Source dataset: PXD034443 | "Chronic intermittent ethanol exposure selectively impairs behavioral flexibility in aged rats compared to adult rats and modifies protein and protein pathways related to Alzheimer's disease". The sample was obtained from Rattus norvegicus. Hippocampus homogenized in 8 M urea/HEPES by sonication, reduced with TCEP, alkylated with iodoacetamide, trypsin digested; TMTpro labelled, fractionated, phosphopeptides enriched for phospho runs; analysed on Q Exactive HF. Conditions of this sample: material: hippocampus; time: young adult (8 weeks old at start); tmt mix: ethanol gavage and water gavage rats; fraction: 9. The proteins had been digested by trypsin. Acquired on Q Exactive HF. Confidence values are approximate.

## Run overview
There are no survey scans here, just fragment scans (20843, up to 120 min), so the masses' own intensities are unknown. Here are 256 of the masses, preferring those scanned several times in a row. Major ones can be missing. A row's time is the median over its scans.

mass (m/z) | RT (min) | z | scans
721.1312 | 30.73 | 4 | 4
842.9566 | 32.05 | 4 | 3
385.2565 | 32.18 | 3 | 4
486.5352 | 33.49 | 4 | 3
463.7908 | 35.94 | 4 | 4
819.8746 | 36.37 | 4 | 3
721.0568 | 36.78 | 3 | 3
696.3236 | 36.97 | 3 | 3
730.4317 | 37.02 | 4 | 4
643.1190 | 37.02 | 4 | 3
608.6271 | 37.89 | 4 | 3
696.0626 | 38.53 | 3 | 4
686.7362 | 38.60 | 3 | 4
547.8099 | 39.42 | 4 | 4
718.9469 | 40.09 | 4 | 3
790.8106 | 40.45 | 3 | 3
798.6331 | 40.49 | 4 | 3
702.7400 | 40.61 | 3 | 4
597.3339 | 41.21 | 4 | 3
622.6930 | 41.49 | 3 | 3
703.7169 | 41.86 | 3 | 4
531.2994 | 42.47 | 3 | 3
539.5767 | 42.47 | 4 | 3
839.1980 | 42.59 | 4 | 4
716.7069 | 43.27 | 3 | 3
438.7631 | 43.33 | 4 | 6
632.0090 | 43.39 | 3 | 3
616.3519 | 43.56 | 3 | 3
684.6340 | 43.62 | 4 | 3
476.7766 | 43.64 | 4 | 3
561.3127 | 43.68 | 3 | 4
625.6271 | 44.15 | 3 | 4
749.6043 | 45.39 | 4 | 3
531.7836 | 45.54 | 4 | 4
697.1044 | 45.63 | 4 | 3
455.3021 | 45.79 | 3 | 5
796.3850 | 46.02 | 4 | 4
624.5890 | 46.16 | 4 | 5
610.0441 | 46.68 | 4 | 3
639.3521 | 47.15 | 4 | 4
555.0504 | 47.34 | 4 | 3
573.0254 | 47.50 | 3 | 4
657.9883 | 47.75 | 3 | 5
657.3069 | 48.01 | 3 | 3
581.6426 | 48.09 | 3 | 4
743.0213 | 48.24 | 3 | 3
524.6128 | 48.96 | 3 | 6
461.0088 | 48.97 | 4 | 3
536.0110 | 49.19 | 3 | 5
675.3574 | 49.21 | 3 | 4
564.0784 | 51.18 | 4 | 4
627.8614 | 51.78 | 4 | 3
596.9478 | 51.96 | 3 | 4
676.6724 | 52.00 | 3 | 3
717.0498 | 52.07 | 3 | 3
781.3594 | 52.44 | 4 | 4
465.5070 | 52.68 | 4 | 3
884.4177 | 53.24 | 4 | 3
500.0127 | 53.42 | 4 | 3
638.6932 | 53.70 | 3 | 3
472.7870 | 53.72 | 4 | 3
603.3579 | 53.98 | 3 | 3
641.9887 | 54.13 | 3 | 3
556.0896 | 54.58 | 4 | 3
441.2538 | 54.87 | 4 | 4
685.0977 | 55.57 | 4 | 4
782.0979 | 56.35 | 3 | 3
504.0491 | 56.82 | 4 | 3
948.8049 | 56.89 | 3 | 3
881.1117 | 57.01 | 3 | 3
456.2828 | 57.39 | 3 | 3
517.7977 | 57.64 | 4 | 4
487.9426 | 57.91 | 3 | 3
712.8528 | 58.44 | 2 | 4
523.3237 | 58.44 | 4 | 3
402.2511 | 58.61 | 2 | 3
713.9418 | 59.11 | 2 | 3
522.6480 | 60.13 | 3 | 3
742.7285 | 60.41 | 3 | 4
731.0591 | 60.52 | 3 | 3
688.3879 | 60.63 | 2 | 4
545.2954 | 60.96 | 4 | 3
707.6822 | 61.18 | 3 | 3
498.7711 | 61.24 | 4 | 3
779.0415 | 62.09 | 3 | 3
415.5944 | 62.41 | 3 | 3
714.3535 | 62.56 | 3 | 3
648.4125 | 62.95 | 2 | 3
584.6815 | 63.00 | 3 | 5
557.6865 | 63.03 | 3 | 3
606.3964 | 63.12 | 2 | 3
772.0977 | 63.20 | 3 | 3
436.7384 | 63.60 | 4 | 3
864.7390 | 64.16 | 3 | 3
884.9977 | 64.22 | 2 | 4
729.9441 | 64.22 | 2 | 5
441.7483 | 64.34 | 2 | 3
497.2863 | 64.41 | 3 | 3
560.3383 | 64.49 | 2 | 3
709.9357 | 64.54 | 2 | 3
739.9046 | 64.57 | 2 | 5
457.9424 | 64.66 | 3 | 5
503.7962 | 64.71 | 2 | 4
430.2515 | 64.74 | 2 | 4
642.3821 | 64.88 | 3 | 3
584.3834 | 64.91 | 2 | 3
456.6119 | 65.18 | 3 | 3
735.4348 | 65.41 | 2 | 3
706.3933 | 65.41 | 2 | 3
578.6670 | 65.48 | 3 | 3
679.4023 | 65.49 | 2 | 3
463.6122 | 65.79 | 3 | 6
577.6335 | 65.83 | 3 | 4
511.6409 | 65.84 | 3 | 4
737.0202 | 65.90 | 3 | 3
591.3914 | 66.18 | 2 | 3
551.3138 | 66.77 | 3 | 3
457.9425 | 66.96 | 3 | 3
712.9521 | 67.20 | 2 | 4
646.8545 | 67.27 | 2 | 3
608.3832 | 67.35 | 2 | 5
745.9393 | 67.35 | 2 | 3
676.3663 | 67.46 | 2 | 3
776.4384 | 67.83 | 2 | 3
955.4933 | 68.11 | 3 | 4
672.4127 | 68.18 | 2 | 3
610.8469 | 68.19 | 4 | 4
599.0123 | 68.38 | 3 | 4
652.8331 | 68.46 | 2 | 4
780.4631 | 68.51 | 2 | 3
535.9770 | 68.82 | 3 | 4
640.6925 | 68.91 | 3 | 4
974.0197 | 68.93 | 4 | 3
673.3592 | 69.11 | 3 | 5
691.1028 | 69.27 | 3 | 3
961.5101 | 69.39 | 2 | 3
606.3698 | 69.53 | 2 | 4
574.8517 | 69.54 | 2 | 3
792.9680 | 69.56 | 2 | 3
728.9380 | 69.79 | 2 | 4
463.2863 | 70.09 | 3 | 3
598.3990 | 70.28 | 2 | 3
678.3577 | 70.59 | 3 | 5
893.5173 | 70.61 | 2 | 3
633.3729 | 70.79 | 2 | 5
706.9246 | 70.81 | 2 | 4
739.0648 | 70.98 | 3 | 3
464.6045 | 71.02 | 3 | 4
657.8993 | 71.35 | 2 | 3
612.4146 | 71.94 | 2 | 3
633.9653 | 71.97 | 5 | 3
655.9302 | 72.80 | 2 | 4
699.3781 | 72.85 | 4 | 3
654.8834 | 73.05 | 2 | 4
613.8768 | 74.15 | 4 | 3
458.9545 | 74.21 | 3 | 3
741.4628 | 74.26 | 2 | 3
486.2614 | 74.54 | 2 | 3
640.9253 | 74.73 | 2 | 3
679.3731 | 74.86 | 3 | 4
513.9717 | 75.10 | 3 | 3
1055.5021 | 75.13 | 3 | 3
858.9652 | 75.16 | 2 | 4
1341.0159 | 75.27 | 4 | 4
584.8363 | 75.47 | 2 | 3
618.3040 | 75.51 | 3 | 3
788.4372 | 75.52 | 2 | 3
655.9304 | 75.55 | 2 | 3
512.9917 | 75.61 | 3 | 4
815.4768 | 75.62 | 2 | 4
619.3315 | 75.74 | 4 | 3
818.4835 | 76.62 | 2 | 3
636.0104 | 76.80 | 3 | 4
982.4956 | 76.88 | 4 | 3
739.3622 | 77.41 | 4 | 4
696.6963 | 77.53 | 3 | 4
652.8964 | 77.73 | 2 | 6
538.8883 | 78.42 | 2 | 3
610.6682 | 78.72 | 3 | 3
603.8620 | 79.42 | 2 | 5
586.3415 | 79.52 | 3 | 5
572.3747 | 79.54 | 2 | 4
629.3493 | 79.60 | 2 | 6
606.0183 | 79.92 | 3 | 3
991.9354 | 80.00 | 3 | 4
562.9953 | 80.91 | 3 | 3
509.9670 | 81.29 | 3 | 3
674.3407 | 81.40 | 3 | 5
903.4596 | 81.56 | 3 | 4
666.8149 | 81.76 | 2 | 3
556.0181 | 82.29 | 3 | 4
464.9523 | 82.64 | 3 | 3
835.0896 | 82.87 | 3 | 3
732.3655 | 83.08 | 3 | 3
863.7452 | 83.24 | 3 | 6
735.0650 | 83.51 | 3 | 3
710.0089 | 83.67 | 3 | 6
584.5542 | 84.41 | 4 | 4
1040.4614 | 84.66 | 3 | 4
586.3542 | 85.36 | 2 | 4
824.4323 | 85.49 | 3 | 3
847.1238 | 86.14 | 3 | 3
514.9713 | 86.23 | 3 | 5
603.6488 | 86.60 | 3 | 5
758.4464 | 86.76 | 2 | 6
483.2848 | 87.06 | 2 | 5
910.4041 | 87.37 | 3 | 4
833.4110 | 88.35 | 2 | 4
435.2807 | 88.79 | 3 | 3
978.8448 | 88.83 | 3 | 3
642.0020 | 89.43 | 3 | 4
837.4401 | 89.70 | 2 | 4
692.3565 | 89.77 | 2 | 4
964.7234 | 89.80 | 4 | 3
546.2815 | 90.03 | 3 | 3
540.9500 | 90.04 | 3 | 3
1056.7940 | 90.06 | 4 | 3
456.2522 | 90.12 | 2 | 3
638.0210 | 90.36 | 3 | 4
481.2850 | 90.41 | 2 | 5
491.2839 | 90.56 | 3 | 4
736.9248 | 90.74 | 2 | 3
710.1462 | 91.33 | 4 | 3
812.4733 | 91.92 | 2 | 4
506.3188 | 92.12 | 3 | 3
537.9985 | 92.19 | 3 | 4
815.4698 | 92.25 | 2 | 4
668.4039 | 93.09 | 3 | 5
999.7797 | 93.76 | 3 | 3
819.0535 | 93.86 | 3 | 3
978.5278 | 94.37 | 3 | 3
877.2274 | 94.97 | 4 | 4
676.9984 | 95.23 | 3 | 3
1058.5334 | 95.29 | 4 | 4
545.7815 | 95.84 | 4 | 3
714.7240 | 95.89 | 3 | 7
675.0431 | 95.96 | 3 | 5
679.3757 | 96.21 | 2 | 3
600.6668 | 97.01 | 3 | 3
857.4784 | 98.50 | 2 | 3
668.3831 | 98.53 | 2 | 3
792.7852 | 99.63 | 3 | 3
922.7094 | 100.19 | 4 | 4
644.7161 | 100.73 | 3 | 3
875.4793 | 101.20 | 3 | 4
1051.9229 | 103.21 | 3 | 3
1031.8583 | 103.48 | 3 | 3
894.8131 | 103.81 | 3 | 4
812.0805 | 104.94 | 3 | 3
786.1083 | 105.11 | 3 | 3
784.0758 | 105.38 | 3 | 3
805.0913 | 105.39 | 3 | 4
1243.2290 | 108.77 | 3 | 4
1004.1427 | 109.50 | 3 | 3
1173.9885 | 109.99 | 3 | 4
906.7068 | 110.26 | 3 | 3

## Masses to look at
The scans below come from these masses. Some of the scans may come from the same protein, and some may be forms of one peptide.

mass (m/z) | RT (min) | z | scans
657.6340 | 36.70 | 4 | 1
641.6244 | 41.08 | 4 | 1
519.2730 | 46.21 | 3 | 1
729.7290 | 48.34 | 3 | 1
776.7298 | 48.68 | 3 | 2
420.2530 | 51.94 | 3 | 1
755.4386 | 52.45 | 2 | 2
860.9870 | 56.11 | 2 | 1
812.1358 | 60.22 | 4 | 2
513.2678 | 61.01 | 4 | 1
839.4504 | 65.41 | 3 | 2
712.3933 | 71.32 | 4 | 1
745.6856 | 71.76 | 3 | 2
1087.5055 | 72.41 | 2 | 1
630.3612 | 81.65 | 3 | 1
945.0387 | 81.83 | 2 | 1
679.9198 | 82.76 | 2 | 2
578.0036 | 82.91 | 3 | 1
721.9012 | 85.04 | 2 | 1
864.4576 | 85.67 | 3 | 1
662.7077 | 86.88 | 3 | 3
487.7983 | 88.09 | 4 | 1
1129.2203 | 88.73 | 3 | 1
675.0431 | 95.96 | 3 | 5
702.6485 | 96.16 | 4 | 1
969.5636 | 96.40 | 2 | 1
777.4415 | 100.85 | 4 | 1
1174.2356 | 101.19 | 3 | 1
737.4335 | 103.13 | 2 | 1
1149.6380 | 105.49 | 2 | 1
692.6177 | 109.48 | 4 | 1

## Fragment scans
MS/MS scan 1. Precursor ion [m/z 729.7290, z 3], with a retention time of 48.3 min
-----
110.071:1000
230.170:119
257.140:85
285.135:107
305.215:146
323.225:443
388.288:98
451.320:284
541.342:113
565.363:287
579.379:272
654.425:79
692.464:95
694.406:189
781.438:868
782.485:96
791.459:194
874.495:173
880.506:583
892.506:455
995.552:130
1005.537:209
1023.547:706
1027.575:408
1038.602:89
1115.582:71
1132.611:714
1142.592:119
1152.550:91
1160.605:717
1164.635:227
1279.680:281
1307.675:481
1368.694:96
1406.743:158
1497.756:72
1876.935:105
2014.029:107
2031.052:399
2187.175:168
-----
Sequences that fit:
#1 (tmtpro)-TLSNATMHFVSENK(tmtpro) (99%)
From: CYFIP related Rac1 interactor A (Cyria, A6HAQ2)
Peak assignments: 110.071 (immonium H) | 257.140 (internal HF-CO) | 285.135 (internal HF) | 305.215 (tag ion) | 451.320 (y_1+) | 565.363 (y_2+) | 694.406 (y_3+) | 781.438 (y_4+) | 791.459 (b_5+) | 874.495 (b_6-H2O+) | 880.506 (y_5+) | 892.506 (b_6+) | 995.552 (a_7+) | 1005.537 (b_7-H2O+) | 1023.547 (b_7+) | 1027.575 (y_6+) | 1132.611 (a_8+) | 1142.592 (b_8-H2O+) | 1160.605 (b_8+) | 1164.635 (y_7+) | 1279.680 (a_9+) | 1307.675 (b_9+) | 1406.743 (b_10+) | 2187.175 (precursor+)

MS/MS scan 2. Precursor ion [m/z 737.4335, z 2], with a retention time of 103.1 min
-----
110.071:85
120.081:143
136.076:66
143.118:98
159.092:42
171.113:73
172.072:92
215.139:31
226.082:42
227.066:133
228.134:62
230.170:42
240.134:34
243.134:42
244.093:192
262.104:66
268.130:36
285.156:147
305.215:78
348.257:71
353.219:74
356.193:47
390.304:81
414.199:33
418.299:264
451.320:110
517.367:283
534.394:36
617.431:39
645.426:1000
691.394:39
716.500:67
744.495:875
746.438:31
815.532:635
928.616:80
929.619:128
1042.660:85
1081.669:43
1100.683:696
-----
Sequences that fit:
#1 (tmtpro)-IVQVALNGLEN (99%)
From: Importin subunit alpha (Kpna6, Q3KR98) (or a close relative)
Peak assignments: 143.118 (internal VA-CO) | 171.113 (internal VA) | 172.072 (internal NG) | 215.139 (internal LE-CO) | 228.134 (internal VQ) | 243.134 (internal LE) | 244.093 (y_2-H2O+) | 262.104 (y_2+) | 285.156 (internal LNG) | 305.215 (tag ion) | 356.193 (internal ALNG) | 390.304 (a_1+) | 414.199 (y_4-H2O+) | 418.299 (b_1+) | 517.367 (b_2+) | 617.431 (a_3+) | 645.426 (b_3+) | 716.500 (a_4+) | 744.495 (b_4+) | 815.532 (b_5+) | 928.616 (b_6+) | 1042.660 (b_7+) | 1081.669 (b_8-H2O+)

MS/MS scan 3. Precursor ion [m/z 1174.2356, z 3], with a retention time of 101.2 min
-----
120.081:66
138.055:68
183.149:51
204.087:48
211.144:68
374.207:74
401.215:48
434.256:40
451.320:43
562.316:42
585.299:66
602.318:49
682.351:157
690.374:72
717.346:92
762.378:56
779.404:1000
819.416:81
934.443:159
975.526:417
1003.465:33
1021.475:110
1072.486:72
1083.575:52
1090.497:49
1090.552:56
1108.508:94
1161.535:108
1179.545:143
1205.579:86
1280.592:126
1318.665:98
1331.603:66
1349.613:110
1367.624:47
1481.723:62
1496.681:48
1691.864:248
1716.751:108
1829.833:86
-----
Sequences that fit:
#1 (tmtpro)-EQQEDSSATSFSDLPLYLDDPVPPPSPER (99%)
From: IQ motif and Sec7 domain ArfGEF 2 (Iqsec2, A0A8I6GKX8)
Peak assignments: 120.081 (immonium F) | 183.149 (internal LP-CO) | 211.144 (internal LP) | 374.207 (internal PLY) | 401.215 (y_3+) | 434.256 (b_1+) | 562.316 (b_2+) | 585.299 (y_5+) | 602.318 (internal PLYLD) | 682.351 (y_6+) | 690.374 (b_3+) | 717.346 (internal PLYLDD) | 762.378 (y_7-NH3+) | 779.404 (y_7+) | 819.416 (b_4+) | 934.443 (b_5+) | 975.526 (y_9+) | 1003.465 (b_6-H2O+) | 1021.475 (b_6+) | 1090.497 (b_7-H2O+) | 1090.552 (y_10+) | 1108.508 (b_7+) | 1161.535 (b_8-H2O+) | 1179.545 (b_8+) | 1205.579 (y_11+) | 1280.592 (b_9+) | 1318.665 (y_12+) | 1349.613 (b_10-H2O+) | 1367.624 (b_10+) | 1481.723 (y_13+) | 1496.681 (b_11-H2O+) | 1691.864 (y_15+) | 1716.751 (b_13+) | 1829.833 (b_14+)

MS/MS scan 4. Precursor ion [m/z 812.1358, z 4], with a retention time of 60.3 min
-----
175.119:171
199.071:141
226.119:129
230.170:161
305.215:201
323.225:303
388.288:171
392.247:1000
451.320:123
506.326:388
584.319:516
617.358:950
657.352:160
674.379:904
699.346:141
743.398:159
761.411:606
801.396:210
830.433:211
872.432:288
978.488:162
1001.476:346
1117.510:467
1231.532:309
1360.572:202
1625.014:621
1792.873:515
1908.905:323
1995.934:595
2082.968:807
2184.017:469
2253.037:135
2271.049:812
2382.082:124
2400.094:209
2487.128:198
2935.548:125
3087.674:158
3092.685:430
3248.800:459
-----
Sequences that fit:
#1 (tmtpro)-SPQGSSESTSSDK(tmtpro)EDDEATDYVFR (90%)
From: Small G protein signaling modulator 1 (Sgsm1, A0A8I6A6E1)
Peak assignments: 175.119 (y_1+) | 305.215 (tag ion) | 392.247 (b_1+) | 584.319 (y_4+) | 617.358 (b_3+) | 657.352 (b_4-NH3+) | 674.379 (b_4+) | 699.346 (y_5+) | 743.398 (b_5-H2O+) | 761.411 (b_5+) | 830.433 (b_6-H2O+)

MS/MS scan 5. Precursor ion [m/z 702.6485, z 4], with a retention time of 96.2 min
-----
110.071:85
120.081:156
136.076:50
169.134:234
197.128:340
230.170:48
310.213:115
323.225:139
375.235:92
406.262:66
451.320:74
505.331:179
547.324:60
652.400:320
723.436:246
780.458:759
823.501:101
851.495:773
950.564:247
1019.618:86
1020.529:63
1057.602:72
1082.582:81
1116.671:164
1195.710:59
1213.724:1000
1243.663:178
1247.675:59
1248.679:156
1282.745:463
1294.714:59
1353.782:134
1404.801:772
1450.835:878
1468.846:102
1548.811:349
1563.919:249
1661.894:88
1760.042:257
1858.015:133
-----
Sequences that fit:
#1 (tmtpro)-TVFAGAVPVLPAS(ph)PPPK(tmtpro)DSLR (98%)
From: Epidermal growth factor receptor substrate 15-like 1 (Eps15l1, A0A8I6A726)
Peak assignments: 120.081 (immonium F) | 169.134 (internal VP-CO) | 197.128 (internal VP) | 310.213 (internal PVL) | 375.235 (y_3+) | 406.262 (b_1+) | 505.331 (b_2+) | 652.400 (b_3+) | 723.436 (b_4+) | 780.458 (b_5+) | 823.501 (a_6+) | 851.495 (b_6+) | 950.564 (b_7+) | 1019.618 (y_6+) | 1116.671 (y_7+) | 1195.710 (y_8-H2O+) | 1213.724 (y_8+) | 1282.745 (y_9-H3PO4+) | 1353.782 (y_10-H3PO4+) | 1450.835 (y_11-H3PO4+) | 1548.811 (y_11+) | 1563.919 (y_12-H3PO4+) | 1661.894 (y_12+) | 1760.042 (y_14-H3PO4+) | 1858.015 (y_14+)

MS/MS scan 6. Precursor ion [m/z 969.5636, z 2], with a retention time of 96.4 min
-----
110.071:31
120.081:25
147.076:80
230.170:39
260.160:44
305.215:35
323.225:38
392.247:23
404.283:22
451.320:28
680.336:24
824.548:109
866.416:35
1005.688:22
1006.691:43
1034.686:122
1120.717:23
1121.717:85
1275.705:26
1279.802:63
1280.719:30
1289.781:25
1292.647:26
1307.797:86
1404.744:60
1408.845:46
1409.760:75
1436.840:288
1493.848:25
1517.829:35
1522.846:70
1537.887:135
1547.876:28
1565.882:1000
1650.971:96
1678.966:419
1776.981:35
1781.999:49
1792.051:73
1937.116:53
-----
Sequences that fit:
#1 (tmtpro)-SK(tmtpro)PISWEELLQ (99%)
From: Striatin-interacting protein 1 (Strip1, G3V8E2)
Peak assignments: 147.076 (y_1+) | 260.160 (y_2+) | 305.215 (tag ion) | 392.247 (b_1+) | 824.548 (b_2+) | 1006.691 (a_4+) | 1034.686 (b_4+) | 1121.717 (b_5+) | 1279.802 (a_6+) | 1289.781 (b_6-H2O+) | 1307.797 (b_6+) | 1408.845 (a_7+) | 1436.840 (b_7+) | 1537.887 (a_8+) | 1547.876 (b_8-H2O+) | 1565.882 (b_8+) | 1650.971 (a_9+) | 1678.966 (b_9+) | 1792.051 (b_10+)

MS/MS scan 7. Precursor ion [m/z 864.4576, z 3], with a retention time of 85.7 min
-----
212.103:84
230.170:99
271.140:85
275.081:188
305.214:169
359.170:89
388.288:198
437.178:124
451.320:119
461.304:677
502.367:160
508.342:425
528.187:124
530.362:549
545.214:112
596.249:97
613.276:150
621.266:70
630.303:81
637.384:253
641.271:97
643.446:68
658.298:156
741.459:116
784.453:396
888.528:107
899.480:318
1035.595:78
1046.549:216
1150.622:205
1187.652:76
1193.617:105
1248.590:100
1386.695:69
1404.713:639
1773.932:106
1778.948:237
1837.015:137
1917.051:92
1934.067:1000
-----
Sequences that fit:
#1 VGNC(cam)NIPK(tmtpro)PNFFDFEGK(tmtpro) (99%)
From: Acyl-CoA-binding domain-containing protein 6 (Acbd6, Q5RJK8)
Peak assignments: 212.103 (internal PN) | 271.140 (b_3+) | 275.081 (internal NC(cam)) | 305.214 (tag ion) | 359.170 (internal PNF) | 451.320 (y_1+) | 502.367 (internal PK(tmtpro)-CO) | 508.342 (y_2+) | 528.187 (b_5-NH3+) | 530.362 (internal PK(tmtpro)) | 545.214 (b_5+) | 621.266 (internal PNFFD) | 630.303 (a_6+) | 637.384 (y_3+) | 641.271 (b_6-NH3+) | 643.446 (internal IPK(tmtpro)) | 658.298 (b_6+) | 741.459 (internal PK(tmtpro)PN) | 784.453 (y_4+) | 888.528 (internal PK(tmtpro)PNF) | 899.480 (y_5+) | 1035.595 (internal PK(tmtpro)PNFF) | 1046.549 (y_6+) | 1187.652 (b_8+) | 1193.617 (y_7+) | 1386.695 (y_9-H2O+) | 1404.713 (y_9+) | 1837.015 (y_10+) | 1917.051 (y_11-NH3+) | 1934.067 (y_11+)

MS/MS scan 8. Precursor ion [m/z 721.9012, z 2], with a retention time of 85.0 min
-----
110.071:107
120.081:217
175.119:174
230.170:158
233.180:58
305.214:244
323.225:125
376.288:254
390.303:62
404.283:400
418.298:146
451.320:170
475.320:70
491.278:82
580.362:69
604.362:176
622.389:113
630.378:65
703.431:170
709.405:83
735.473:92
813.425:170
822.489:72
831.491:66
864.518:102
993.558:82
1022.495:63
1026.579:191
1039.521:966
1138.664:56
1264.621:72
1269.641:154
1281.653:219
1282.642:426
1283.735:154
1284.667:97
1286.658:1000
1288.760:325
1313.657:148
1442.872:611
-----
Sequences that fit:
#1 (tmtpro)-VPEFSSFVAR (90%)
From: Aspartate--tRNA ligase, mitochondrial (Dars2, Q3KRD0)
Peak assignments: 120.081 (immonium F) | 175.119 (y_1+) | 305.214 (tag ion) | 376.288 (a_1+) | 404.283 (b_1+) | 630.378 (b_3+) | 813.425 (y_7+) | 1022.495 (y_9-NH3+) | 1039.521 (y_9+)
Apparently also in the isolation window: (tmtpro)-LGFLEEK(tmtpro) (2+), giving 451.320 (y_1+) | 475.320 (b_2+) | 580.362 (y_2+) | 622.389 (b_3+) | 709.405 (y_3+) | 735.473 (b_4+) | 822.489 (y_4+) | 864.518 (b_5+) | 993.558 (b_6+) | 1026.579 (y_6+)

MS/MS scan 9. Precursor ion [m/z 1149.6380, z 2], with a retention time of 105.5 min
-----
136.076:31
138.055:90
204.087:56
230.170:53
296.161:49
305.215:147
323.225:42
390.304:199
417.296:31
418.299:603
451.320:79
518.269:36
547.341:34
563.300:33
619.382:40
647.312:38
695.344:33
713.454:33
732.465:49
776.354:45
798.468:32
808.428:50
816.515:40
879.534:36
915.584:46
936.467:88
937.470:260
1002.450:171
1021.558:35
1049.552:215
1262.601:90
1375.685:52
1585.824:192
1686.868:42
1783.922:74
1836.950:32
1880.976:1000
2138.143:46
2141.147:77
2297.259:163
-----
Sequences that fit:
#1 (tmtpro)-LPPTPLLLFPEEEATNGR (99%)
From: Lipid droplet-regulating VLDL assembly factor AUP1 (Aup1, A1L134)
Peak assignments: 296.161 (internal PPT) | 305.215 (tag ion) | 390.304 (a_1+) | 418.299 (b_1+) | 518.269 (y_5+) | 619.382 (internal PPTPLL) | 647.312 (y_6+) | 713.454 (b_4+) | 776.354 (y_7+) | 1002.450 (y_9+) | 1262.601 (y_11+) | 1375.685 (y_12+) | 1585.824 (y_14+) | 1686.868 (y_15+) | 1783.922 (y_16+) | 1880.976 (y_17+)

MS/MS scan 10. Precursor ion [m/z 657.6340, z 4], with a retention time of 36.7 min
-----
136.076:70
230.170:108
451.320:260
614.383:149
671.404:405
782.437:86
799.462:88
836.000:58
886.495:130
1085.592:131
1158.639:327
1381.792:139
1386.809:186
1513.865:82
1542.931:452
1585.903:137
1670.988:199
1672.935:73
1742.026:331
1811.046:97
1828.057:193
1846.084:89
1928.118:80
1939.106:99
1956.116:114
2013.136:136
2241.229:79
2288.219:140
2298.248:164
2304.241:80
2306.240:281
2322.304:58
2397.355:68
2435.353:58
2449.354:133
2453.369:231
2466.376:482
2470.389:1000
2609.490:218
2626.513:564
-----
Sequences that fit:
#1 (tmtpro)-K(tmtpro)K(tmtpro)EEDQASQGYK(tmtpro) (99%)
From: Rho GTPase-activating protein 35 (Arhgap35, P81128)
Peak assignments: 136.076 (immonium Y) | 451.320 (y_1+) | 614.383 (y_2+) | 671.404 (y_3+) | 782.437 (y_4-NH3+) | 799.462 (y_4+) | 836.000 (b_6++) | 886.495 (y_5+) | 1085.592 (y_7+) | 1542.931 (b_5+) | 1670.988 (b_6+) | 1742.026 (b_7+) | 1811.046 (b_8-H2O+) | 1939.106 (b_9-H2O+)

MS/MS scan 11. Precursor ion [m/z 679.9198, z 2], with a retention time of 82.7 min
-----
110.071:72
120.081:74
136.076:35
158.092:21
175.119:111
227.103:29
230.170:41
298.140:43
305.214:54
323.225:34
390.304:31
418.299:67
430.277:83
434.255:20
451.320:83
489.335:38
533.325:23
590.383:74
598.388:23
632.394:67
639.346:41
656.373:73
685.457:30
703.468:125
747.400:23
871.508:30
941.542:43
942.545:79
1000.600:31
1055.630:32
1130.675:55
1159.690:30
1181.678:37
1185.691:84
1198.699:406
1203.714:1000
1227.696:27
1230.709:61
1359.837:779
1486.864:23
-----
Sequences that fit:
#1 (tmtpro)-LATIPEALAR (99%)
From: Galactose-3-O-sulfotransferase 3 (Gal3st3, F7F952)
Peak assignments: 158.092 (y_1-NH3+) | 175.119 (y_1+) | 305.214 (tag ion) | 390.304 (a_1+) | 418.299 (b_1+) | 430.277 (y_4+) | 489.335 (b_2+) | 590.383 (b_3+) | 639.346 (y_6-NH3+) | 656.373 (y_6+) | 685.457 (b_4-H2O+) | 703.468 (b_4+) | 941.542 (y_9+) | 1000.600 (b_7+)

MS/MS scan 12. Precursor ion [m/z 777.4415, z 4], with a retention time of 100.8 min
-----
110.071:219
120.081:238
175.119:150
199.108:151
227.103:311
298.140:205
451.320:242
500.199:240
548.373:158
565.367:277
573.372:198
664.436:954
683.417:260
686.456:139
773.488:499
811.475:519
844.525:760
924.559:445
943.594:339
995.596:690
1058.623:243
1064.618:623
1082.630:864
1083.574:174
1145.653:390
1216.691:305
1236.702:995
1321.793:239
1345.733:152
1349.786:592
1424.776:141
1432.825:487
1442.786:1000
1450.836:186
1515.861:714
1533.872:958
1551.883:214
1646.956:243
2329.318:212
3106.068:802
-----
Sequences that fit:
#1 (tmtpro)-GLAHQLASPGLTTLPEASDVASITLALR (99%)
From: Serine/threonine-protein kinase mTOR (Mtor, P42346)
Peak assignments: 110.071 (immonium H) | 175.119 (y_1+) | 199.108 (internal PE-CO) | 227.103 (internal PE) | 298.140 (internal PEA) | 500.199 (internal PEASD) | 573.372 (y_5+) | 683.417 (b_4+) | 686.456 (y_6+) | 773.488 (y_7+) | 811.475 (b_5+) | 844.525 (y_8+) | 924.559 (b_6+) | 943.594 (y_9+) | 995.596 (b_7+) | 1058.623 (y_10+) | 1064.618 (b_8-H2O+) | 1082.630 (b_8+) | 1145.653 (y_11+) | 1216.691 (y_12+) | 1236.702 (b_10+) | 1321.793 (a_11+) | 1345.733 (y_13+) | 1349.786 (b_11+) | 1424.776 (y_14-H2O+) | 1432.825 (b_12-H2O+) | 1442.786 (y_14+) | 1450.836 (b_12+) | 1533.872 (b_13-H2O+) | 1551.883 (b_13+) | 1646.956 (b_14-H2O+)

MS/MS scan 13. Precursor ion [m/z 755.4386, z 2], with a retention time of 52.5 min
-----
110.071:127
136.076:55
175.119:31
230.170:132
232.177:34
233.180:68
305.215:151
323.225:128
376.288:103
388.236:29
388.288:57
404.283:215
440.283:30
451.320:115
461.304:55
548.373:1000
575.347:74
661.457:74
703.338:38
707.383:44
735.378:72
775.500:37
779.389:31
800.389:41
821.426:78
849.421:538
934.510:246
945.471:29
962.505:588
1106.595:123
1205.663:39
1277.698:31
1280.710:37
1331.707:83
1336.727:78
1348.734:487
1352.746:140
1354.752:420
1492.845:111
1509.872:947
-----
Sequences that fit:
#1 (tmtpro)-VGNC(cam)NIPK(tmtpro) (99%)
From: Acyl-CoA-binding domain-containing protein 6 (Acbd6, Q5RJK8)
Peak assignments: 305.215 (tag ion) | 376.288 (a_1+) | 404.283 (b_1+) | 451.320 (y_1+) | 461.304 (b_2+) | 548.373 (y_2+) | 575.347 (b_3+) | 661.457 (y_3+) | 707.383 (a_4+) | 735.378 (b_4+) | 775.500 (y_4+) | 821.426 (a_5+) | 849.421 (b_5+) | 934.510 (a_6+) | 945.471 (b_6-NH3+) | 962.505 (b_6+) | 1106.595 (y_7+) | 1509.872 (precursor+)

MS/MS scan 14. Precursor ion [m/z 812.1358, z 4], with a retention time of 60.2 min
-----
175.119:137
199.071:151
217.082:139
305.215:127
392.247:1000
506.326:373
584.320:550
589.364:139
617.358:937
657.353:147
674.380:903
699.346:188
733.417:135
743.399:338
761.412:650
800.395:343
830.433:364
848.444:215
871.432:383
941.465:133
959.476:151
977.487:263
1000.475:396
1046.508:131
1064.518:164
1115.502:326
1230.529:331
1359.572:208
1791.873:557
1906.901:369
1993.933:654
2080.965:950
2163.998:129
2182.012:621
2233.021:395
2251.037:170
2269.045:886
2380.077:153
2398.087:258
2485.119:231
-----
The same precursor as scan 4 and at about the same time. Shared peaks include scan 4's b_1+, b_3+, b_4+, b_5+, y_1+, y_4+ and y_5+.
Sequences that fit:
#1 (tmtpro)-SPQGSSESTSSDK(tmtpro)EDDEATDYVFR (99%)
From: Small G protein signaling modulator 1 (Sgsm1, A0A8I6A6E1)
Peak assignments: 175.119 (y_1+) | 199.071 (internal SE-H2O) | 217.082 (internal SE) | 305.215 (tag ion) | 392.247 (b_1+) | 584.320 (y_4+) | 589.364 (a_3+) | 617.358 (b_3+) | 657.353 (b_4-NH3+) | 674.380 (b_4+) | 699.346 (y_5+) | 733.417 (a_5+) | 743.399 (b_5-H2O+) | 761.412 (b_5+) | 800.395 (y_6+) | 830.433 (b_6-H2O+) | 848.444 (b_6+) | 871.432 (y_7+) | 959.476 (b_7-H2O+) | 977.487 (b_7+) | 1000.475 (y_8+) | 1046.508 (b_8-H2O+) | 1064.518 (b_8+) | 1115.502 (y_9+) | 1230.529 (y_10+) | 1359.572 (y_11+) | 1791.873 (y_12+) | 1906.901 (y_13+) | 1993.933 (y_14+) | 2080.965 (y_15+) | 2163.998 (y_16-H2O+) | 2182.012 (y_16+) | 2251.037 (y_17-H2O+) | 2269.045 (y_17+) | 2380.077 (y_18-H2O+) | 2398.087 (y_18+) | 2485.119 (y_19+)

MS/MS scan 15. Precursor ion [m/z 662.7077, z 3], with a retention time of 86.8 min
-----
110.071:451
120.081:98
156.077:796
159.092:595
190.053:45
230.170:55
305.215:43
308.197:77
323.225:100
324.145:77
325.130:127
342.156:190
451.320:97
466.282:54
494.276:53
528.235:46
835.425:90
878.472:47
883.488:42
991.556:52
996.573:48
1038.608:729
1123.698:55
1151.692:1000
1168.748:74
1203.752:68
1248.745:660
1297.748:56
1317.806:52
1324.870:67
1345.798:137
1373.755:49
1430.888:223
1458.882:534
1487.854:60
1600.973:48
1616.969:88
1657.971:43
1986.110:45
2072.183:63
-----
Sequences that fit:
#1 (tmtpro)-K(tmtpro)EGDLPPLWWH (99%)
From: NADH dehydrogenase [ubiquinone] 1 beta subcomplex subunit 9 (Ndufb9, B5DER0)
Peak assignments: 110.071 (immonium H) | 156.077 (y_1+) | 159.092 (immonium W) | 305.215 (tag ion) | 308.197 (internal LPP) | 324.145 (y_2-H2O+) | 342.156 (y_2+) | 494.276 (internal PPLW) | 528.235 (y_3+) | 835.425 (y_6+) | 1038.608 (b_4+) | 1123.698 (a_5+) | 1151.692 (b_5+) | 1248.745 (b_6+) | 1317.806 (a_7+) | 1345.798 (b_7+) | 1430.888 (a_8+) | 1458.882 (b_8+) | 1986.110 (precursor+)

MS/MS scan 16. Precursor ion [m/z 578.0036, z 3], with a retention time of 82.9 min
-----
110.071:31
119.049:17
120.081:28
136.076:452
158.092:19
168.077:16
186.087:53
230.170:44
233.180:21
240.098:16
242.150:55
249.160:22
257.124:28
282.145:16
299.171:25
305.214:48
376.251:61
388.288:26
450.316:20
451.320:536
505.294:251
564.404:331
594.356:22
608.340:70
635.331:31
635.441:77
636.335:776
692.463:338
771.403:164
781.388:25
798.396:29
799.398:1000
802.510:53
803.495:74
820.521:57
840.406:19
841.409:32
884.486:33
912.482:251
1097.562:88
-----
Sequences that fit:
#1 (tmtpro)-AEMYLQGALK(tmtpro) (99%)
From: Trafficking protein particle complex subunit 10 (Trappc10, F1MAQ4)
Peak assignments: 136.076 (immonium Y) | 158.092 (internal QG-CO) | 186.087 (internal QG) | 242.150 (internal LQ) | 257.124 (internal QGA) | 299.171 (internal LQG) | 305.214 (tag ion) | 376.251 (b_1+) | 451.320 (y_1+) | 505.294 (b_2+) | 564.404 (y_2+) | 608.340 (a_3+) | 635.441 (y_3+) | 636.335 (b_3+) | 692.463 (y_4+) | 771.403 (a_4+) | 781.388 (b_4-H2O+) | 799.398 (b_4+) | 803.495 (y_5-NH3+) | 820.521 (y_5+) | 884.486 (a_5+) | 912.482 (b_5+) | 1097.562 (b_7+)

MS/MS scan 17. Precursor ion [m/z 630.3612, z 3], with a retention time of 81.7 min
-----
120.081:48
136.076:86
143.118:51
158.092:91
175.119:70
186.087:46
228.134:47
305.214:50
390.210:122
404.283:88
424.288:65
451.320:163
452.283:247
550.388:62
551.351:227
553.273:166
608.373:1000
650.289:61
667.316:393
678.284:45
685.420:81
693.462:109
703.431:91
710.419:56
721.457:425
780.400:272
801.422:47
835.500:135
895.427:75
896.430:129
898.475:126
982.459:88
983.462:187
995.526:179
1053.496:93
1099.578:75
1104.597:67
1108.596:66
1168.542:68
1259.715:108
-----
Sequences that fit:
#1 (tmtpro)-VPTTLAEYC(cam)VK(tmtpro) (90%)
From: Cell division cycle 34, ubiqiutin conjugating enzyme (Cdc34, D4A453)
Peak assignments: 136.076 (immonium Y) | 305.214 (tag ion) | 404.283 (b_1+) | 451.320 (y_1+) | 550.388 (y_2+) | 685.420 (b_4-H2O+) | 703.431 (b_4+) | 710.419 (y_3+)

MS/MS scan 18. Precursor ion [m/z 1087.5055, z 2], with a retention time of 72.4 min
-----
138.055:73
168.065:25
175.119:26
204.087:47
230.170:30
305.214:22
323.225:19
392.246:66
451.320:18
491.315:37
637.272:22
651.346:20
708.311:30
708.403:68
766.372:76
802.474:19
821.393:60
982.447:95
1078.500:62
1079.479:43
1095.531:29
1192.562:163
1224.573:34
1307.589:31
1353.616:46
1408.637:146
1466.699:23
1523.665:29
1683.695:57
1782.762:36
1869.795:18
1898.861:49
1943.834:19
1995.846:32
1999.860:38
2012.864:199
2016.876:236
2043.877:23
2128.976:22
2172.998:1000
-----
Sequences that fit:
#1 (tmtpro)-SVC(cam)DTDIEELASNC(cam)TR (99%)
From: F-box/LRR-repeat protein 4 (Fbxl4, F7FMX3)
Peak assignments: 175.119 (y_1+) | 305.214 (tag ion) | 392.246 (b_1+) | 491.315 (b_2+) | 637.272 (y_5+) | 651.346 (b_3+) | 708.311 (y_6+) | 766.372 (b_4+) | 821.393 (y_7+) | 982.447 (b_6+) | 1078.500 (precursor-H2O++) | 1079.479 (y_9+) | 1095.531 (b_7+) | 1192.562 (y_10+) | 1224.573 (b_8+) | 1307.589 (y_11+) | 1353.616 (b_9+) | 1408.637 (y_12+) | 1466.699 (b_10+) | 1523.665 (y_13+) | 1683.695 (y_14+) | 1782.762 (y_15+)

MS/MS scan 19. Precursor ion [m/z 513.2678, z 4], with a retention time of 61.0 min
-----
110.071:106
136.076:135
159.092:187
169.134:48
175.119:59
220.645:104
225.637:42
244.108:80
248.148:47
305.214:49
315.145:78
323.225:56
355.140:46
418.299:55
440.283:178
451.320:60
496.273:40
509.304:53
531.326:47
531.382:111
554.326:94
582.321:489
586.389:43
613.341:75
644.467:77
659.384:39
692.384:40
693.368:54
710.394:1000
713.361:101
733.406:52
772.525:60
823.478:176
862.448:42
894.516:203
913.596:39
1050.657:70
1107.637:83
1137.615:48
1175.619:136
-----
Sequences that fit:
#1 (tmtpro)-NYMAEGWALPVTHTR (99%)
From: Trafficking protein particle complex subunit 10 (Trappc10, F1MAQ4)
Peak assignments: 110.071 (immonium H) | 136.076 (immonium Y) | 159.092 (immonium W) | 175.119 (y_1+) | 244.108 (internal GW) | 305.214 (tag ion) | 315.145 (internal GWA) | 554.326 (a_2+) | 582.321 (b_2+) | 613.341 (y_5+) | 692.384 (y_6-H2O+) | 693.368 (y_6-NH3+) | 710.394 (y_6+) | 713.361 (b_3+) | 823.478 (y_7+) | 894.516 (y_8+) | 1137.615 (y_10+)

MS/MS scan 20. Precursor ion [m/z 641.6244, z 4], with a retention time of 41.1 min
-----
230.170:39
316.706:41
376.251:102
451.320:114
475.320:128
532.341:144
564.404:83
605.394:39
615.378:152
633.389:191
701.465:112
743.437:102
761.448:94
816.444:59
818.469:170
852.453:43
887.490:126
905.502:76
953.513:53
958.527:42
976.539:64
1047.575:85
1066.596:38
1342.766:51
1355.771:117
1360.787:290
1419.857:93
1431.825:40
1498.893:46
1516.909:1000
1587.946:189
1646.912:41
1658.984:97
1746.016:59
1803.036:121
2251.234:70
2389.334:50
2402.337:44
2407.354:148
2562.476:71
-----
Sequences that fit:
#1 (tmtpro)-AVGTQGSAAPGNK(tmtpro)DHLK(tmtpro) (99%)
From: Transmembrane protein 41B (Tmem41b, Q5FVN2)
Peak assignments: 376.251 (b_1+) | 451.320 (y_1+) | 475.320 (b_2+) | 532.341 (b_3+) | 564.404 (y_2+) | 605.394 (a_4+) | 615.378 (b_4-H2O+) | 633.389 (b_4+) | 701.465 (y_3+) | 743.437 (b_5-H2O+) | 761.448 (b_5+) | 818.469 (b_6+) | 887.490 (b_7-H2O+) | 905.502 (b_7+) | 953.513 (internal PGNK(tmtpro)DH) | 958.527 (b_8-H2O+) | 976.539 (b_8+) | 1047.575 (b_9+) | 1419.857 (y_7+) | 1498.893 (y_8-H2O+) | 1516.909 (y_8+) | 1587.946 (y_9+) | 1658.984 (y_10+) | 1746.016 (y_11+) | 1803.036 (y_12+)

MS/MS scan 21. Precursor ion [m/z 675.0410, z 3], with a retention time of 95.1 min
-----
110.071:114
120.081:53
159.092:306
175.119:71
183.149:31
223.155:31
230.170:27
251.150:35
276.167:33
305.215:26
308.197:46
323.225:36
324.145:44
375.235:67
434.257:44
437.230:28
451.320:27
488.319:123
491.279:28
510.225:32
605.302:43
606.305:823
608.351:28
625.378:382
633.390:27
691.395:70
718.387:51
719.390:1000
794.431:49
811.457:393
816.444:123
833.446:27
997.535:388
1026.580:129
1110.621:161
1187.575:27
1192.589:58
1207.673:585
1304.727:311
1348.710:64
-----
Sequences that fit:
#1 (tmtpro)-EGDLPPLWWHIVTR (99%)
From: NADH dehydrogenase [ubiquinone] 1 beta subcomplex subunit 9 (Ndufb9, B5DER0)
Peak assignments: 110.071 (immonium H) | 159.092 (immonium W) | 175.119 (y_1+) | 223.155 (internal HI-CO) | 251.150 (internal HI) | 276.167 (y_2+) | 305.215 (tag ion) | 308.197 (internal LPP) | 324.145 (internal WH) | 375.235 (y_3+) | 434.257 (b_1+) | 437.230 (internal WHI) | 488.319 (y_4+) | 491.279 (b_2+) | 510.225 (internal WWH) | 606.305 (b_3+) | 608.351 (y_5-NH3+) | 625.378 (y_5+) | 691.395 (a_4+) | 719.390 (b_4+) | 794.431 (y_6-NH3+) | 811.457 (y_6+) | 816.444 (b_5+) | 833.446 (internal PLWWHI) | 997.535 (y_7+) | 1026.580 (b_7+) | 1110.621 (y_8+) | 1207.673 (y_9+) | 1304.727 (y_10+)

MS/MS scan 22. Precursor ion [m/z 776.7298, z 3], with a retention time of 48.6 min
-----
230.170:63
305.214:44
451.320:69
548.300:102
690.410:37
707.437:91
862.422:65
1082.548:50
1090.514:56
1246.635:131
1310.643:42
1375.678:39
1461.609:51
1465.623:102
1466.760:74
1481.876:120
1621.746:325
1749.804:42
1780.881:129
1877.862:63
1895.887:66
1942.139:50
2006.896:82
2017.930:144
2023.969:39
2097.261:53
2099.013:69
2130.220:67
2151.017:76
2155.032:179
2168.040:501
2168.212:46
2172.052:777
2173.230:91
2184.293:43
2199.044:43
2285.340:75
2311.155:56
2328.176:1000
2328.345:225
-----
Sequences that fit:
#1 (tmtpro)-QDAQDRLDEMDQQK(tmtpro) (99%)
From: Epidermal growth factor receptor substrate 15-like 1 (Eps15l1, A0A8I6A726)
Peak assignments: 305.214 (tag ion) | 451.320 (y_1+) | 548.300 (b_2+) | 690.410 (y_3-NH3+) | 707.437 (y_3+) | 862.422 (b_5+) | 1082.548 (y_6+) | 1246.635 (b_8+) | 1375.678 (b_9+) | 1466.760 (y_9+) | 1621.746 (b_11+) | 1749.804 (b_12+) | 1780.881 (y_12+) | 1877.862 (b_13+) | 2328.176 (precursor+)

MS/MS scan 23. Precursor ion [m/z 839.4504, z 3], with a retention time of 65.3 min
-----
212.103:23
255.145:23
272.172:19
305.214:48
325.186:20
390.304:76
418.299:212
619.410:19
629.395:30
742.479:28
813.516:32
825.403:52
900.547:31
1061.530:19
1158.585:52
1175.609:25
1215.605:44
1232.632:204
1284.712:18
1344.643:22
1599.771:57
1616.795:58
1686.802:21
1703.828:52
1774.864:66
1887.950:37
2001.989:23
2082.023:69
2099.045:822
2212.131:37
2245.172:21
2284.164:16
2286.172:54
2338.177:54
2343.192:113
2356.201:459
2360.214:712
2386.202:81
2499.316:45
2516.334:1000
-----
Sequences that fit:
#1 (tmtpro)-LPNLASPSAEGPPRPC(cam)PGAAPR (90%)
From: Target of myb1 homolog (Chicken) (Tom1, Q5XI21)
Peak assignments: 212.103 (internal PN) | 255.145 (y_2-NH3+) | 272.172 (y_2+) | 305.214 (tag ion) | 325.186 (internal PNL) | 390.304 (a_1+) | 418.299 (b_1+) | 629.395 (b_3+) | 742.479 (b_4+) | 813.516 (b_5+) | 825.403 (y_8+) | 900.547 (b_6+) | 1061.530 (y_10-NH3+) | 1158.585 (y_11-NH3+) | 1175.609 (y_11+) | 1215.605 (y_12-NH3+) | 1232.632 (y_12+) | 1284.712 (b_10+) | 1344.643 (y_13-NH3+) | 1599.771 (y_16-NH3+) | 1616.795 (y_16+) | 1686.802 (y_17-NH3+) | 1703.828 (y_17+) | 1774.864 (y_18+) | 1887.950 (y_19+) | 2001.989 (y_20+) | 2082.023 (y_21-NH3+) | 2099.045 (y_21+) | 2245.172 (b_20+) | 2516.334 (precursor+)

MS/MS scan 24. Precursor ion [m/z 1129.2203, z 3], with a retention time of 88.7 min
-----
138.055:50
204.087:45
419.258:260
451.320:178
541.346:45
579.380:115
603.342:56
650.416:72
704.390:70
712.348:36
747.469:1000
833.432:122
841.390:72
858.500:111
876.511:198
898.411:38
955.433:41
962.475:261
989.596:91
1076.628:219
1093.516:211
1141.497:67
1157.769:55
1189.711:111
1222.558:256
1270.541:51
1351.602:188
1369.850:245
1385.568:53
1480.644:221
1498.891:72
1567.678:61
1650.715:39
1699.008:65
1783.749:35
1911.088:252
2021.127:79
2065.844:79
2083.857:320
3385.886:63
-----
Sequences that fit:
#1 (tmtpro)-NPSTEEMEEESTDENGLLSLEPAQK(tmtpro) (99%)
From: Cell surface glycoprotein MUC18 (Mcam, Q9EPF2)
Peak assignments: 419.258 (b_1+) | 451.320 (y_1+) | 579.380 (y_2+) | 603.342 (b_3+) | 650.416 (y_3+) | 704.390 (b_4+) | 747.469 (y_4+) | 833.432 (b_5+) | 858.500 (y_5-H2O+) | 876.511 (y_5+) | 962.475 (b_6+) | 989.596 (y_6+) | 1076.628 (y_7+) | 1093.516 (b_7+) | 1189.711 (y_8+) | 1222.558 (b_8+) | 1351.602 (b_9+) | 1480.644 (b_10+) | 1567.678 (b_11+) | 1650.715 (b_12-H2O+) | 1783.749 (b_13+) | 2065.844 (b_16-H2O+) | 2083.857 (b_16+)

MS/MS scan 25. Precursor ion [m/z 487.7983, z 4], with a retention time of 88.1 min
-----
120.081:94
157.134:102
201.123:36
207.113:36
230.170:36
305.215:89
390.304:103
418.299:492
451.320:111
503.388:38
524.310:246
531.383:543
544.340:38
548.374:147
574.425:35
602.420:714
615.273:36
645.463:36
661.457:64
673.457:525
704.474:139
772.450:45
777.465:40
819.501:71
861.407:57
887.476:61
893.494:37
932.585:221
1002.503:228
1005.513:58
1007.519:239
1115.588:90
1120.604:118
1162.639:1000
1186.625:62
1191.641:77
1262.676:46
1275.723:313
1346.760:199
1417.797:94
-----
Sequences that fit:
#1 (tmtpro)-LLAAIDDIDRPK(tmtpro) (99%)
From: Syndetin (Vps50, F1LSG8)
Peak assignments: 305.215 (tag ion) | 390.304 (a_1+) | 418.299 (b_1+) | 451.320 (y_1+) | 503.388 (a_2+) | 524.310 (y_6++) | 531.383 (b_2+) | 548.374 (y_2+) | 574.425 (a_3+) | 602.420 (b_3+) | 645.463 (a_4+) | 673.457 (b_4+) | 704.474 (y_3+) | 819.501 (y_4+) | 932.585 (y_5+) | 1162.639 (y_7+) | 1275.723 (y_8+) | 1346.760 (y_9+) | 1417.797 (y_10+)

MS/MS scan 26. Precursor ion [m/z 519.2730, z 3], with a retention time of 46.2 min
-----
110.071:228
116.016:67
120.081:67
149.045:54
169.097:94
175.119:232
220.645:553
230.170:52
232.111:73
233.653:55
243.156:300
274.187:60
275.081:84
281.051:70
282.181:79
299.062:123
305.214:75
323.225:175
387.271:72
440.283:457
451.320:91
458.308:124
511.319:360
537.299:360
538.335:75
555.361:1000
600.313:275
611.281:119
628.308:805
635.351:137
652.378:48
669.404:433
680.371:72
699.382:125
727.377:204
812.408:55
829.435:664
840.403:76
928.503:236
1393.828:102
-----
Sequences that fit:
#1 (tmtpro)-YC(cam)VC(cam)NPALVR (99%)
From: IQ motif and Sec7 domain ArfGEF 2 (Iqsec2, A0A8I6GKX8)
Peak assignments: 169.097 (internal PA) | 175.119 (y_1+) | 274.187 (y_2+) | 275.081 (internal C(cam)N) | 282.181 (internal PAL) | 305.214 (tag ion) | 387.271 (y_3+) | 440.283 (a_1+) | 458.308 (y_4+) | 538.335 (y_5-NH3+) | 555.361 (y_5+) | 600.313 (a_2+) | 628.308 (b_2+) | 652.378 (y_6-NH3+) | 669.404 (y_6+) | 699.382 (a_3+) | 727.377 (b_3+) | 812.408 (y_7-NH3+) | 829.435 (y_7+) | 928.503 (y_8+)

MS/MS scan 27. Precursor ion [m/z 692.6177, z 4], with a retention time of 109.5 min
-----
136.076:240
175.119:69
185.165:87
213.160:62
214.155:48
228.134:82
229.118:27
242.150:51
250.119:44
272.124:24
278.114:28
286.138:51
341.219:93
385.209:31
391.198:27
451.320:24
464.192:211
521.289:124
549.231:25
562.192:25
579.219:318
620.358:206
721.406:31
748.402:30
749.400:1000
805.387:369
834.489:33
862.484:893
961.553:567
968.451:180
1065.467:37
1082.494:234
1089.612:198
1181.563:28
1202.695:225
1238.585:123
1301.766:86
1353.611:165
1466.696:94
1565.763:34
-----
Sequences that fit:
#1 (tmtpro)-SEVELVQLVIDGVNYLIDC(cam)ER (99%)
From: Creatine kinase U-type, mitochondrial (Ckmt1, P25809)
Peak assignments: 136.076 (immonium Y) | 175.119 (y_1+) | 185.165 (internal LV-CO) | 213.160 (internal LV) | 214.155 (internal QL-CO) | 228.134 (internal VQ) | 229.118 (internal EV) | 242.150 (internal QL) | 250.119 (internal NY-CO) | 272.124 (internal DGV) | 278.114 (internal NY) | 286.138 (internal IDG) | 341.219 (internal LVQ) | 385.209 (internal VIDG) | 391.198 (internal NYL) | 464.192 (y_3+) | 521.289 (b_2+) | 562.192 (y_4-NH3+) | 579.219 (y_4+) | 620.358 (b_3+) | 721.406 (a_4+) | 749.400 (b_4+) | 805.387 (y_6+) | 834.489 (a_5+) | 862.484 (b_5+) | 961.553 (b_6+) | 968.451 (y_7+) | 1065.467 (y_8-NH3+) | 1082.494 (y_8+) | 1089.612 (b_7+) | 1181.563 (y_9+) | 1202.695 (b_8+) | 1238.585 (y_10+) | 1301.766 (b_9+) | 1353.611 (y_11+) | 1466.696 (y_12+) | 1565.763 (y_13+)

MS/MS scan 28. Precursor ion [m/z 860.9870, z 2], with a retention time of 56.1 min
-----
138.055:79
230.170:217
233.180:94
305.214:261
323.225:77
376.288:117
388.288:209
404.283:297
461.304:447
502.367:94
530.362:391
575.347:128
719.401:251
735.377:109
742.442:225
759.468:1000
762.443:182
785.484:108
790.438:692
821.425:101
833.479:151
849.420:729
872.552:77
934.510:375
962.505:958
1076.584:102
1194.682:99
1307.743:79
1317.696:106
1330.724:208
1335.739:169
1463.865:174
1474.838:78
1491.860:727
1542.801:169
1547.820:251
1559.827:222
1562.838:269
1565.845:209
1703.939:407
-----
Against scan 13, this peptide measures about 211.10 Da heavier. Shared peaks include that scan's b_1+, b_2+, b_3+, b_4+, b_5+ and b_6+. Shifted by that mass: that scan's y_2+ to 759.468 (y_4+ here), y_3+ to 872.552 (y_5+ here), y_7+ to 1317.696 (y_9+ here).
Sequences that fit:
#1 (tmtpro)-VGNC(cam)NIPK(tmtpro)PN (99%)
From: Acyl-CoA-binding domain-containing protein 6 (Acbd6, Q5RJK8)
Peak assignments: 305.214 (tag ion) | 376.288 (a_1+) | 404.283 (b_1+) | 461.304 (b_2+) | 502.367 (internal PK(tmtpro)-CO) | 530.362 (internal PK(tmtpro)) | 575.347 (b_3+) | 735.377 (b_4+) | 742.442 (y_4-NH3+) | 759.468 (y_4+) | 821.425 (a_5+) | 849.420 (b_5+) | 872.552 (y_5+) | 934.510 (a_6+) | 962.505 (b_6+) | 1317.696 (y_9+) | 1463.865 (a_8+) | 1474.838 (b_8-NH3+) | 1491.860 (b_8+)

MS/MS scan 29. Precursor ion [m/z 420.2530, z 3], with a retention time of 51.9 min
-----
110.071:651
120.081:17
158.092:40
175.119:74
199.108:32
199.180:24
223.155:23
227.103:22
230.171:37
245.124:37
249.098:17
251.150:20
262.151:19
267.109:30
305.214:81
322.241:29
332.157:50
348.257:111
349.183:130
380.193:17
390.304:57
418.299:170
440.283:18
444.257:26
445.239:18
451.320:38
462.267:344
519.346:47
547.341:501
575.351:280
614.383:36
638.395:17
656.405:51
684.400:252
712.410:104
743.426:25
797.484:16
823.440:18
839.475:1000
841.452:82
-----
Sequences that fit:
#1 (tmtpro)-IEHLISSR (99%)
From: Rho GTPase-activating protein 35 (Arhgap35, P81128)
Peak assignments: 110.071 (immonium H) | 158.092 (y_1-NH3+) | 175.119 (y_1+) | 223.155 (internal HL-CO) | 245.124 (y_2-NH3+) | 249.098 (internal EH-H2O) | 251.150 (internal HL) | 262.151 (y_2+) | 267.109 (internal EH) | 305.214 (tag ion) | 332.157 (y_3-NH3+) | 349.183 (y_3+) | 380.193 (internal EHL) | 390.304 (a_1+) | 418.299 (b_1+) | 444.257 (y_4-H2O+) | 445.239 (y_4-NH3+) | 462.267 (y_4+) | 519.346 (a_2+) | 547.341 (b_2+) | 575.351 (y_5+) | 656.405 (a_3+) | 684.400 (b_3+) | 712.410 (y_6+) | 797.484 (b_4+) | 823.440 (y_7-H2O+) | 841.452 (y_7+)

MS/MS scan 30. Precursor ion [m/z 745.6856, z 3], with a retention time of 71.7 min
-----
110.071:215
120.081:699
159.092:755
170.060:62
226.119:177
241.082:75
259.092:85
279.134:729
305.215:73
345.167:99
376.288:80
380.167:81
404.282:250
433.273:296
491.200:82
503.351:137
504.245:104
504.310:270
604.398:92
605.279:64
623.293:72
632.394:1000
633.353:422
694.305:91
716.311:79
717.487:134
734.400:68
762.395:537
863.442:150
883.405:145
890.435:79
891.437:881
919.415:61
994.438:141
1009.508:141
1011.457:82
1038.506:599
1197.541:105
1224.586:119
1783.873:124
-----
Sequences that fit:
#1 (tmtpro)-QAEEEFWQNQHPQPY (99%)
From: NADH dehydrogenase [ubiquinone] 1 beta subcomplex subunit 9 (Ndufb9, B5DER0)
Peak assignments: 110.071 (immonium H) | 120.081 (immonium F) | 159.092 (immonium W) | 226.119 (internal PQ) | 241.082 (internal EE-H2O) | 259.092 (internal EE) | 279.134 (y_2+) | 305.215 (tag ion) | 380.167 (internal NQH) | 433.273 (b_1+) | 504.245 (y_4+) | 504.310 (b_2+) | 633.353 (b_3+) | 734.400 (a_4+) | 762.395 (b_4+) | 863.442 (a_5+) | 883.405 (y_7+) | 891.437 (b_5+) | 994.438 (y_8-NH3+) | 1011.457 (y_8+) | 1038.506 (b_6+) | 1197.541 (y_9+) | 1224.586 (b_7+)

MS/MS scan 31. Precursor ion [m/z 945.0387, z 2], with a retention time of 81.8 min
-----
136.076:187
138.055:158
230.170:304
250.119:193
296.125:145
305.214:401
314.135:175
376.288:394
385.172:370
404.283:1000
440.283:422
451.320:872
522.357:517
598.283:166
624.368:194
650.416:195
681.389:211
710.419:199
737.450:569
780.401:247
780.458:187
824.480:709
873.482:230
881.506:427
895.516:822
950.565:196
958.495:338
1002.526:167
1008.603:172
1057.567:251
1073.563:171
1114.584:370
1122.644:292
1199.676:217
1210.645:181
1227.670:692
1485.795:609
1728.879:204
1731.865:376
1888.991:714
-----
Same neutral mass as scan 17, in a different charge state and at about the same time. Recurring here: scan 17's b_1+, y_1+ and y_3+.
Sequences that fit:
#1 (tmtpro)-VPTTLAEYC(cam)VK(tmtpro) (99%)
From: Cell division cycle 34, ubiqiutin conjugating enzyme (Cdc34, D4A453)
Peak assignments: 136.076 (immonium Y) | 305.214 (tag ion) | 376.288 (a_1+) | 404.283 (b_1+) | 451.320 (y_1+) | 710.419 (y_3+) | 873.482 (y_4+) | 1002.526 (y_5+) | 1073.563 (y_6+) | 1485.795 (y_10+)

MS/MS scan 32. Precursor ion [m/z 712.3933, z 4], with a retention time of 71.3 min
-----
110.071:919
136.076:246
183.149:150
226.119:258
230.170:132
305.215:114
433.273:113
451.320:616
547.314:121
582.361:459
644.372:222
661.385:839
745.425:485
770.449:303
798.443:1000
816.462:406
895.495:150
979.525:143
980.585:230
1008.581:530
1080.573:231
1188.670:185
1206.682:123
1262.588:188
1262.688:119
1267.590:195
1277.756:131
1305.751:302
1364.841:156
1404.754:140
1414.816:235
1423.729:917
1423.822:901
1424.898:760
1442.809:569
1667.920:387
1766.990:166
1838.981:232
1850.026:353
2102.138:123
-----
Sequences that fit:
#1 (tmtpro)-QLDHPLPTVHPQVTYAYMK(tmtpro) (99%)
From: Serine/threonine-protein kinase mTOR (Mtor, P42346)
Peak assignments: 110.071 (immonium H) | 136.076 (immonium Y) | 226.119 (internal PQ) | 305.215 (tag ion) | 433.273 (b_1+) | 451.320 (y_1+) | 582.361 (y_2+) | 644.372 (b_9-H2O++) | 661.385 (b_3+) | 745.425 (y_3+) | 770.449 (a_4+) | 798.443 (b_4+) | 816.462 (y_4+) | 895.495 (b_5+) | 979.525 (y_5+) | 980.585 (a_6+) | 1008.581 (b_6+) | 1080.573 (y_6+) | 1188.670 (b_8-H2O+) | 1206.682 (b_8+) | 1277.756 (a_9+) | 1305.751 (b_9+) | 1404.754 (y_9+) | 1414.816 (a_10+) | 1442.809 (b_10+) | 1667.920 (b_12+) | 1766.990 (b_13+) | 1838.981 (y_13+) | 1850.026 (b_14-H2O+) | 2102.138 (b_16+)

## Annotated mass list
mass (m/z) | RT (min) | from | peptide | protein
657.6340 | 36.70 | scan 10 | (tmtpro)-K(tmtpro)K(tmtpro)EEDQASQGYK(tmtpro) | Arhgap35
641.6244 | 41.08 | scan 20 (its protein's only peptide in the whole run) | (tmtpro)-AVGTQGSAAPGNK(tmtpro)DHLK(tmtpro) | Tmem41b (rests on one peptide)
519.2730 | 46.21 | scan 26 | (tmtpro)-YC(cam)VC(cam)NPALVR | Iqsec2
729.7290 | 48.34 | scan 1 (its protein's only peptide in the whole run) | (tmtpro)-TLSNATMHFVSENK(tmtpro) | Cyria (rests on one peptide)
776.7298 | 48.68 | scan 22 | (tmtpro)-QDAQDRLDEMDQQK(tmtpro) | Eps15l1
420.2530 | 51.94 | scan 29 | (tmtpro)-IEHLISSR | Arhgap35
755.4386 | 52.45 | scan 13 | (tmtpro)-VGNC(cam)NIPK(tmtpro) | Acbd6
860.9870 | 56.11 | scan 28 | (tmtpro)-VGNC(cam)NIPK(tmtpro)PN | Acbd6
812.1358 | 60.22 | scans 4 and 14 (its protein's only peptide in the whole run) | (tmtpro)-SPQGSSESTSSDK(tmtpro)EDDEATDYVFR | Sgsm1 (rests on one peptide)
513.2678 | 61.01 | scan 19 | (tmtpro)-NYMAEGWALPVTHTR | Trappc10
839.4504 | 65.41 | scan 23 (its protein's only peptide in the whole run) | (tmtpro)-LPNLASPSAEGPPRPC(cam)PGAAPR | Tom1 (rests on one peptide)
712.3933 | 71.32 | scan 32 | (tmtpro)-QLDHPLPTVHPQVTYAYMK(tmtpro) | Mtor
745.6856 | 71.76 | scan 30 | (tmtpro)-QAEEEFWQNQHPQPY | Ndufb9
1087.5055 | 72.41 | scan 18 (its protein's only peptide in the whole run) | (tmtpro)-SVC(cam)DTDIEELASNC(cam)TR | Fbxl4 (rests on one peptide)
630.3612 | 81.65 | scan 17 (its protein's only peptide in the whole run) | (tmtpro)-VPTTLAEYC(cam)VK(tmtpro) | Cdc34 (rests on one peptide)
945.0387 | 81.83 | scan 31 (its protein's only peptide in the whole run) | (tmtpro)-VPTTLAEYC(cam)VK(tmtpro) | Cdc34 (rests on one peptide)
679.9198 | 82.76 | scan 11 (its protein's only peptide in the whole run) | (tmtpro)-LATIPEALAR | Gal3st3 (rests on one peptide)
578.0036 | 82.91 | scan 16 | (tmtpro)-AEMYLQGALK(tmtpro) | Trappc10
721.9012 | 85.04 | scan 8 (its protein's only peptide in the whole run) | (tmtpro)-VPEFSSFVAR | Dars2 (rests on one peptide)
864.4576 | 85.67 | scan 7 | VGNC(cam)NIPK(tmtpro)PNFFDFEGK(tmtpro) | Acbd6
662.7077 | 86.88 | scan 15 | (tmtpro)-K(tmtpro)EGDLPPLWWH | Ndufb9
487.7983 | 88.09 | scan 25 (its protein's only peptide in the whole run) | (tmtpro)-LLAAIDDIDRPK(tmtpro) | Vps50 (rests on one peptide)
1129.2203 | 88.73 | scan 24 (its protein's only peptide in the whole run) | (tmtpro)-NPSTEEMEEESTDENGLLSLEPAQK(tmtpro) | Mcam (rests on one peptide)
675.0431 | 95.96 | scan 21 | (tmtpro)-EGDLPPLWWHIVTR | Ndufb9
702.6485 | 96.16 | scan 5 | (tmtpro)-TVFAGAVPVLPAS(ph)PPPK(tmtpro)DSLR | Eps15l1
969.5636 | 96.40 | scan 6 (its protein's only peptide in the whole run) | (tmtpro)-SK(tmtpro)PISWEELLQ | Strip1 (rests on one peptide)
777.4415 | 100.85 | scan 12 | (tmtpro)-GLAHQLASPGLTTLPEASDVASITLALR | Mtor
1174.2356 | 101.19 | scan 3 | (tmtpro)-EQQEDSSATSFSDLPLYLDDPVPPPSPER | Iqsec2
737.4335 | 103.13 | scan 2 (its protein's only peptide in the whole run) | (tmtpro)-IVQVALNGLEN | Kpna6 (or a close relative) (rests on one peptide)
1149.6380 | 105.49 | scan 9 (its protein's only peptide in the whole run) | (tmtpro)-LPPTPLLLFPEEEATNGR | Aup1 (rests on one peptide)
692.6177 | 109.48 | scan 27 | (tmtpro)-SEVELVQLVIDGVNYLIDC(cam)ER | Ckmt1

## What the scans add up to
- Scans 3 and 26: 2 peptides of IQ motif and Sec7 domain ArfGEF 2 (Iqsec2, A0A8I6GKX8). These scans cover residues 503-531 and 864-873 of its 1488 residues.
- Scans 5 and 22: 2 peptides of Epidermal growth factor receptor substrate 15-like 1 (Eps15l1, A0A8I6A726). These scans cover residues 217-237 and 443-456 of its 925 residues.
- Scans 7, 13 and 28: 3 peptides of Acyl-CoA-binding domain-containing protein 6 (Acbd6, Q5RJK8). These scans cover residues 77-93 of its 282 residues.
- Scans 10 and 29: 2 peptides of Rho GTPase-activating protein 35 (Arhgap35, P81128). These scans cover residues 570-577 and 1188-1199 of its 1499 residues.
- Scans 12 and 32: 2 peptides of Serine/threonine-protein kinase mTOR (Mtor, P42346). These scans cover residues 560-587 and 1684-1702 of its 2549 residues.
- Scans 15, 21 and 30: 3 peptides of NADH dehydrogenase [ubiquinone] 1 beta subcomplex subunit 9 (Ndufb9, B5DER0). These scans cover residues 66-80 and 159-173 of its 179 residues.
- Scans 16 and 19: 2 peptides of Trafficking protein particle complex subunit 10 (Trappc10, F1MAQ4). These scans cover residues 498-522 of its 1259 residues.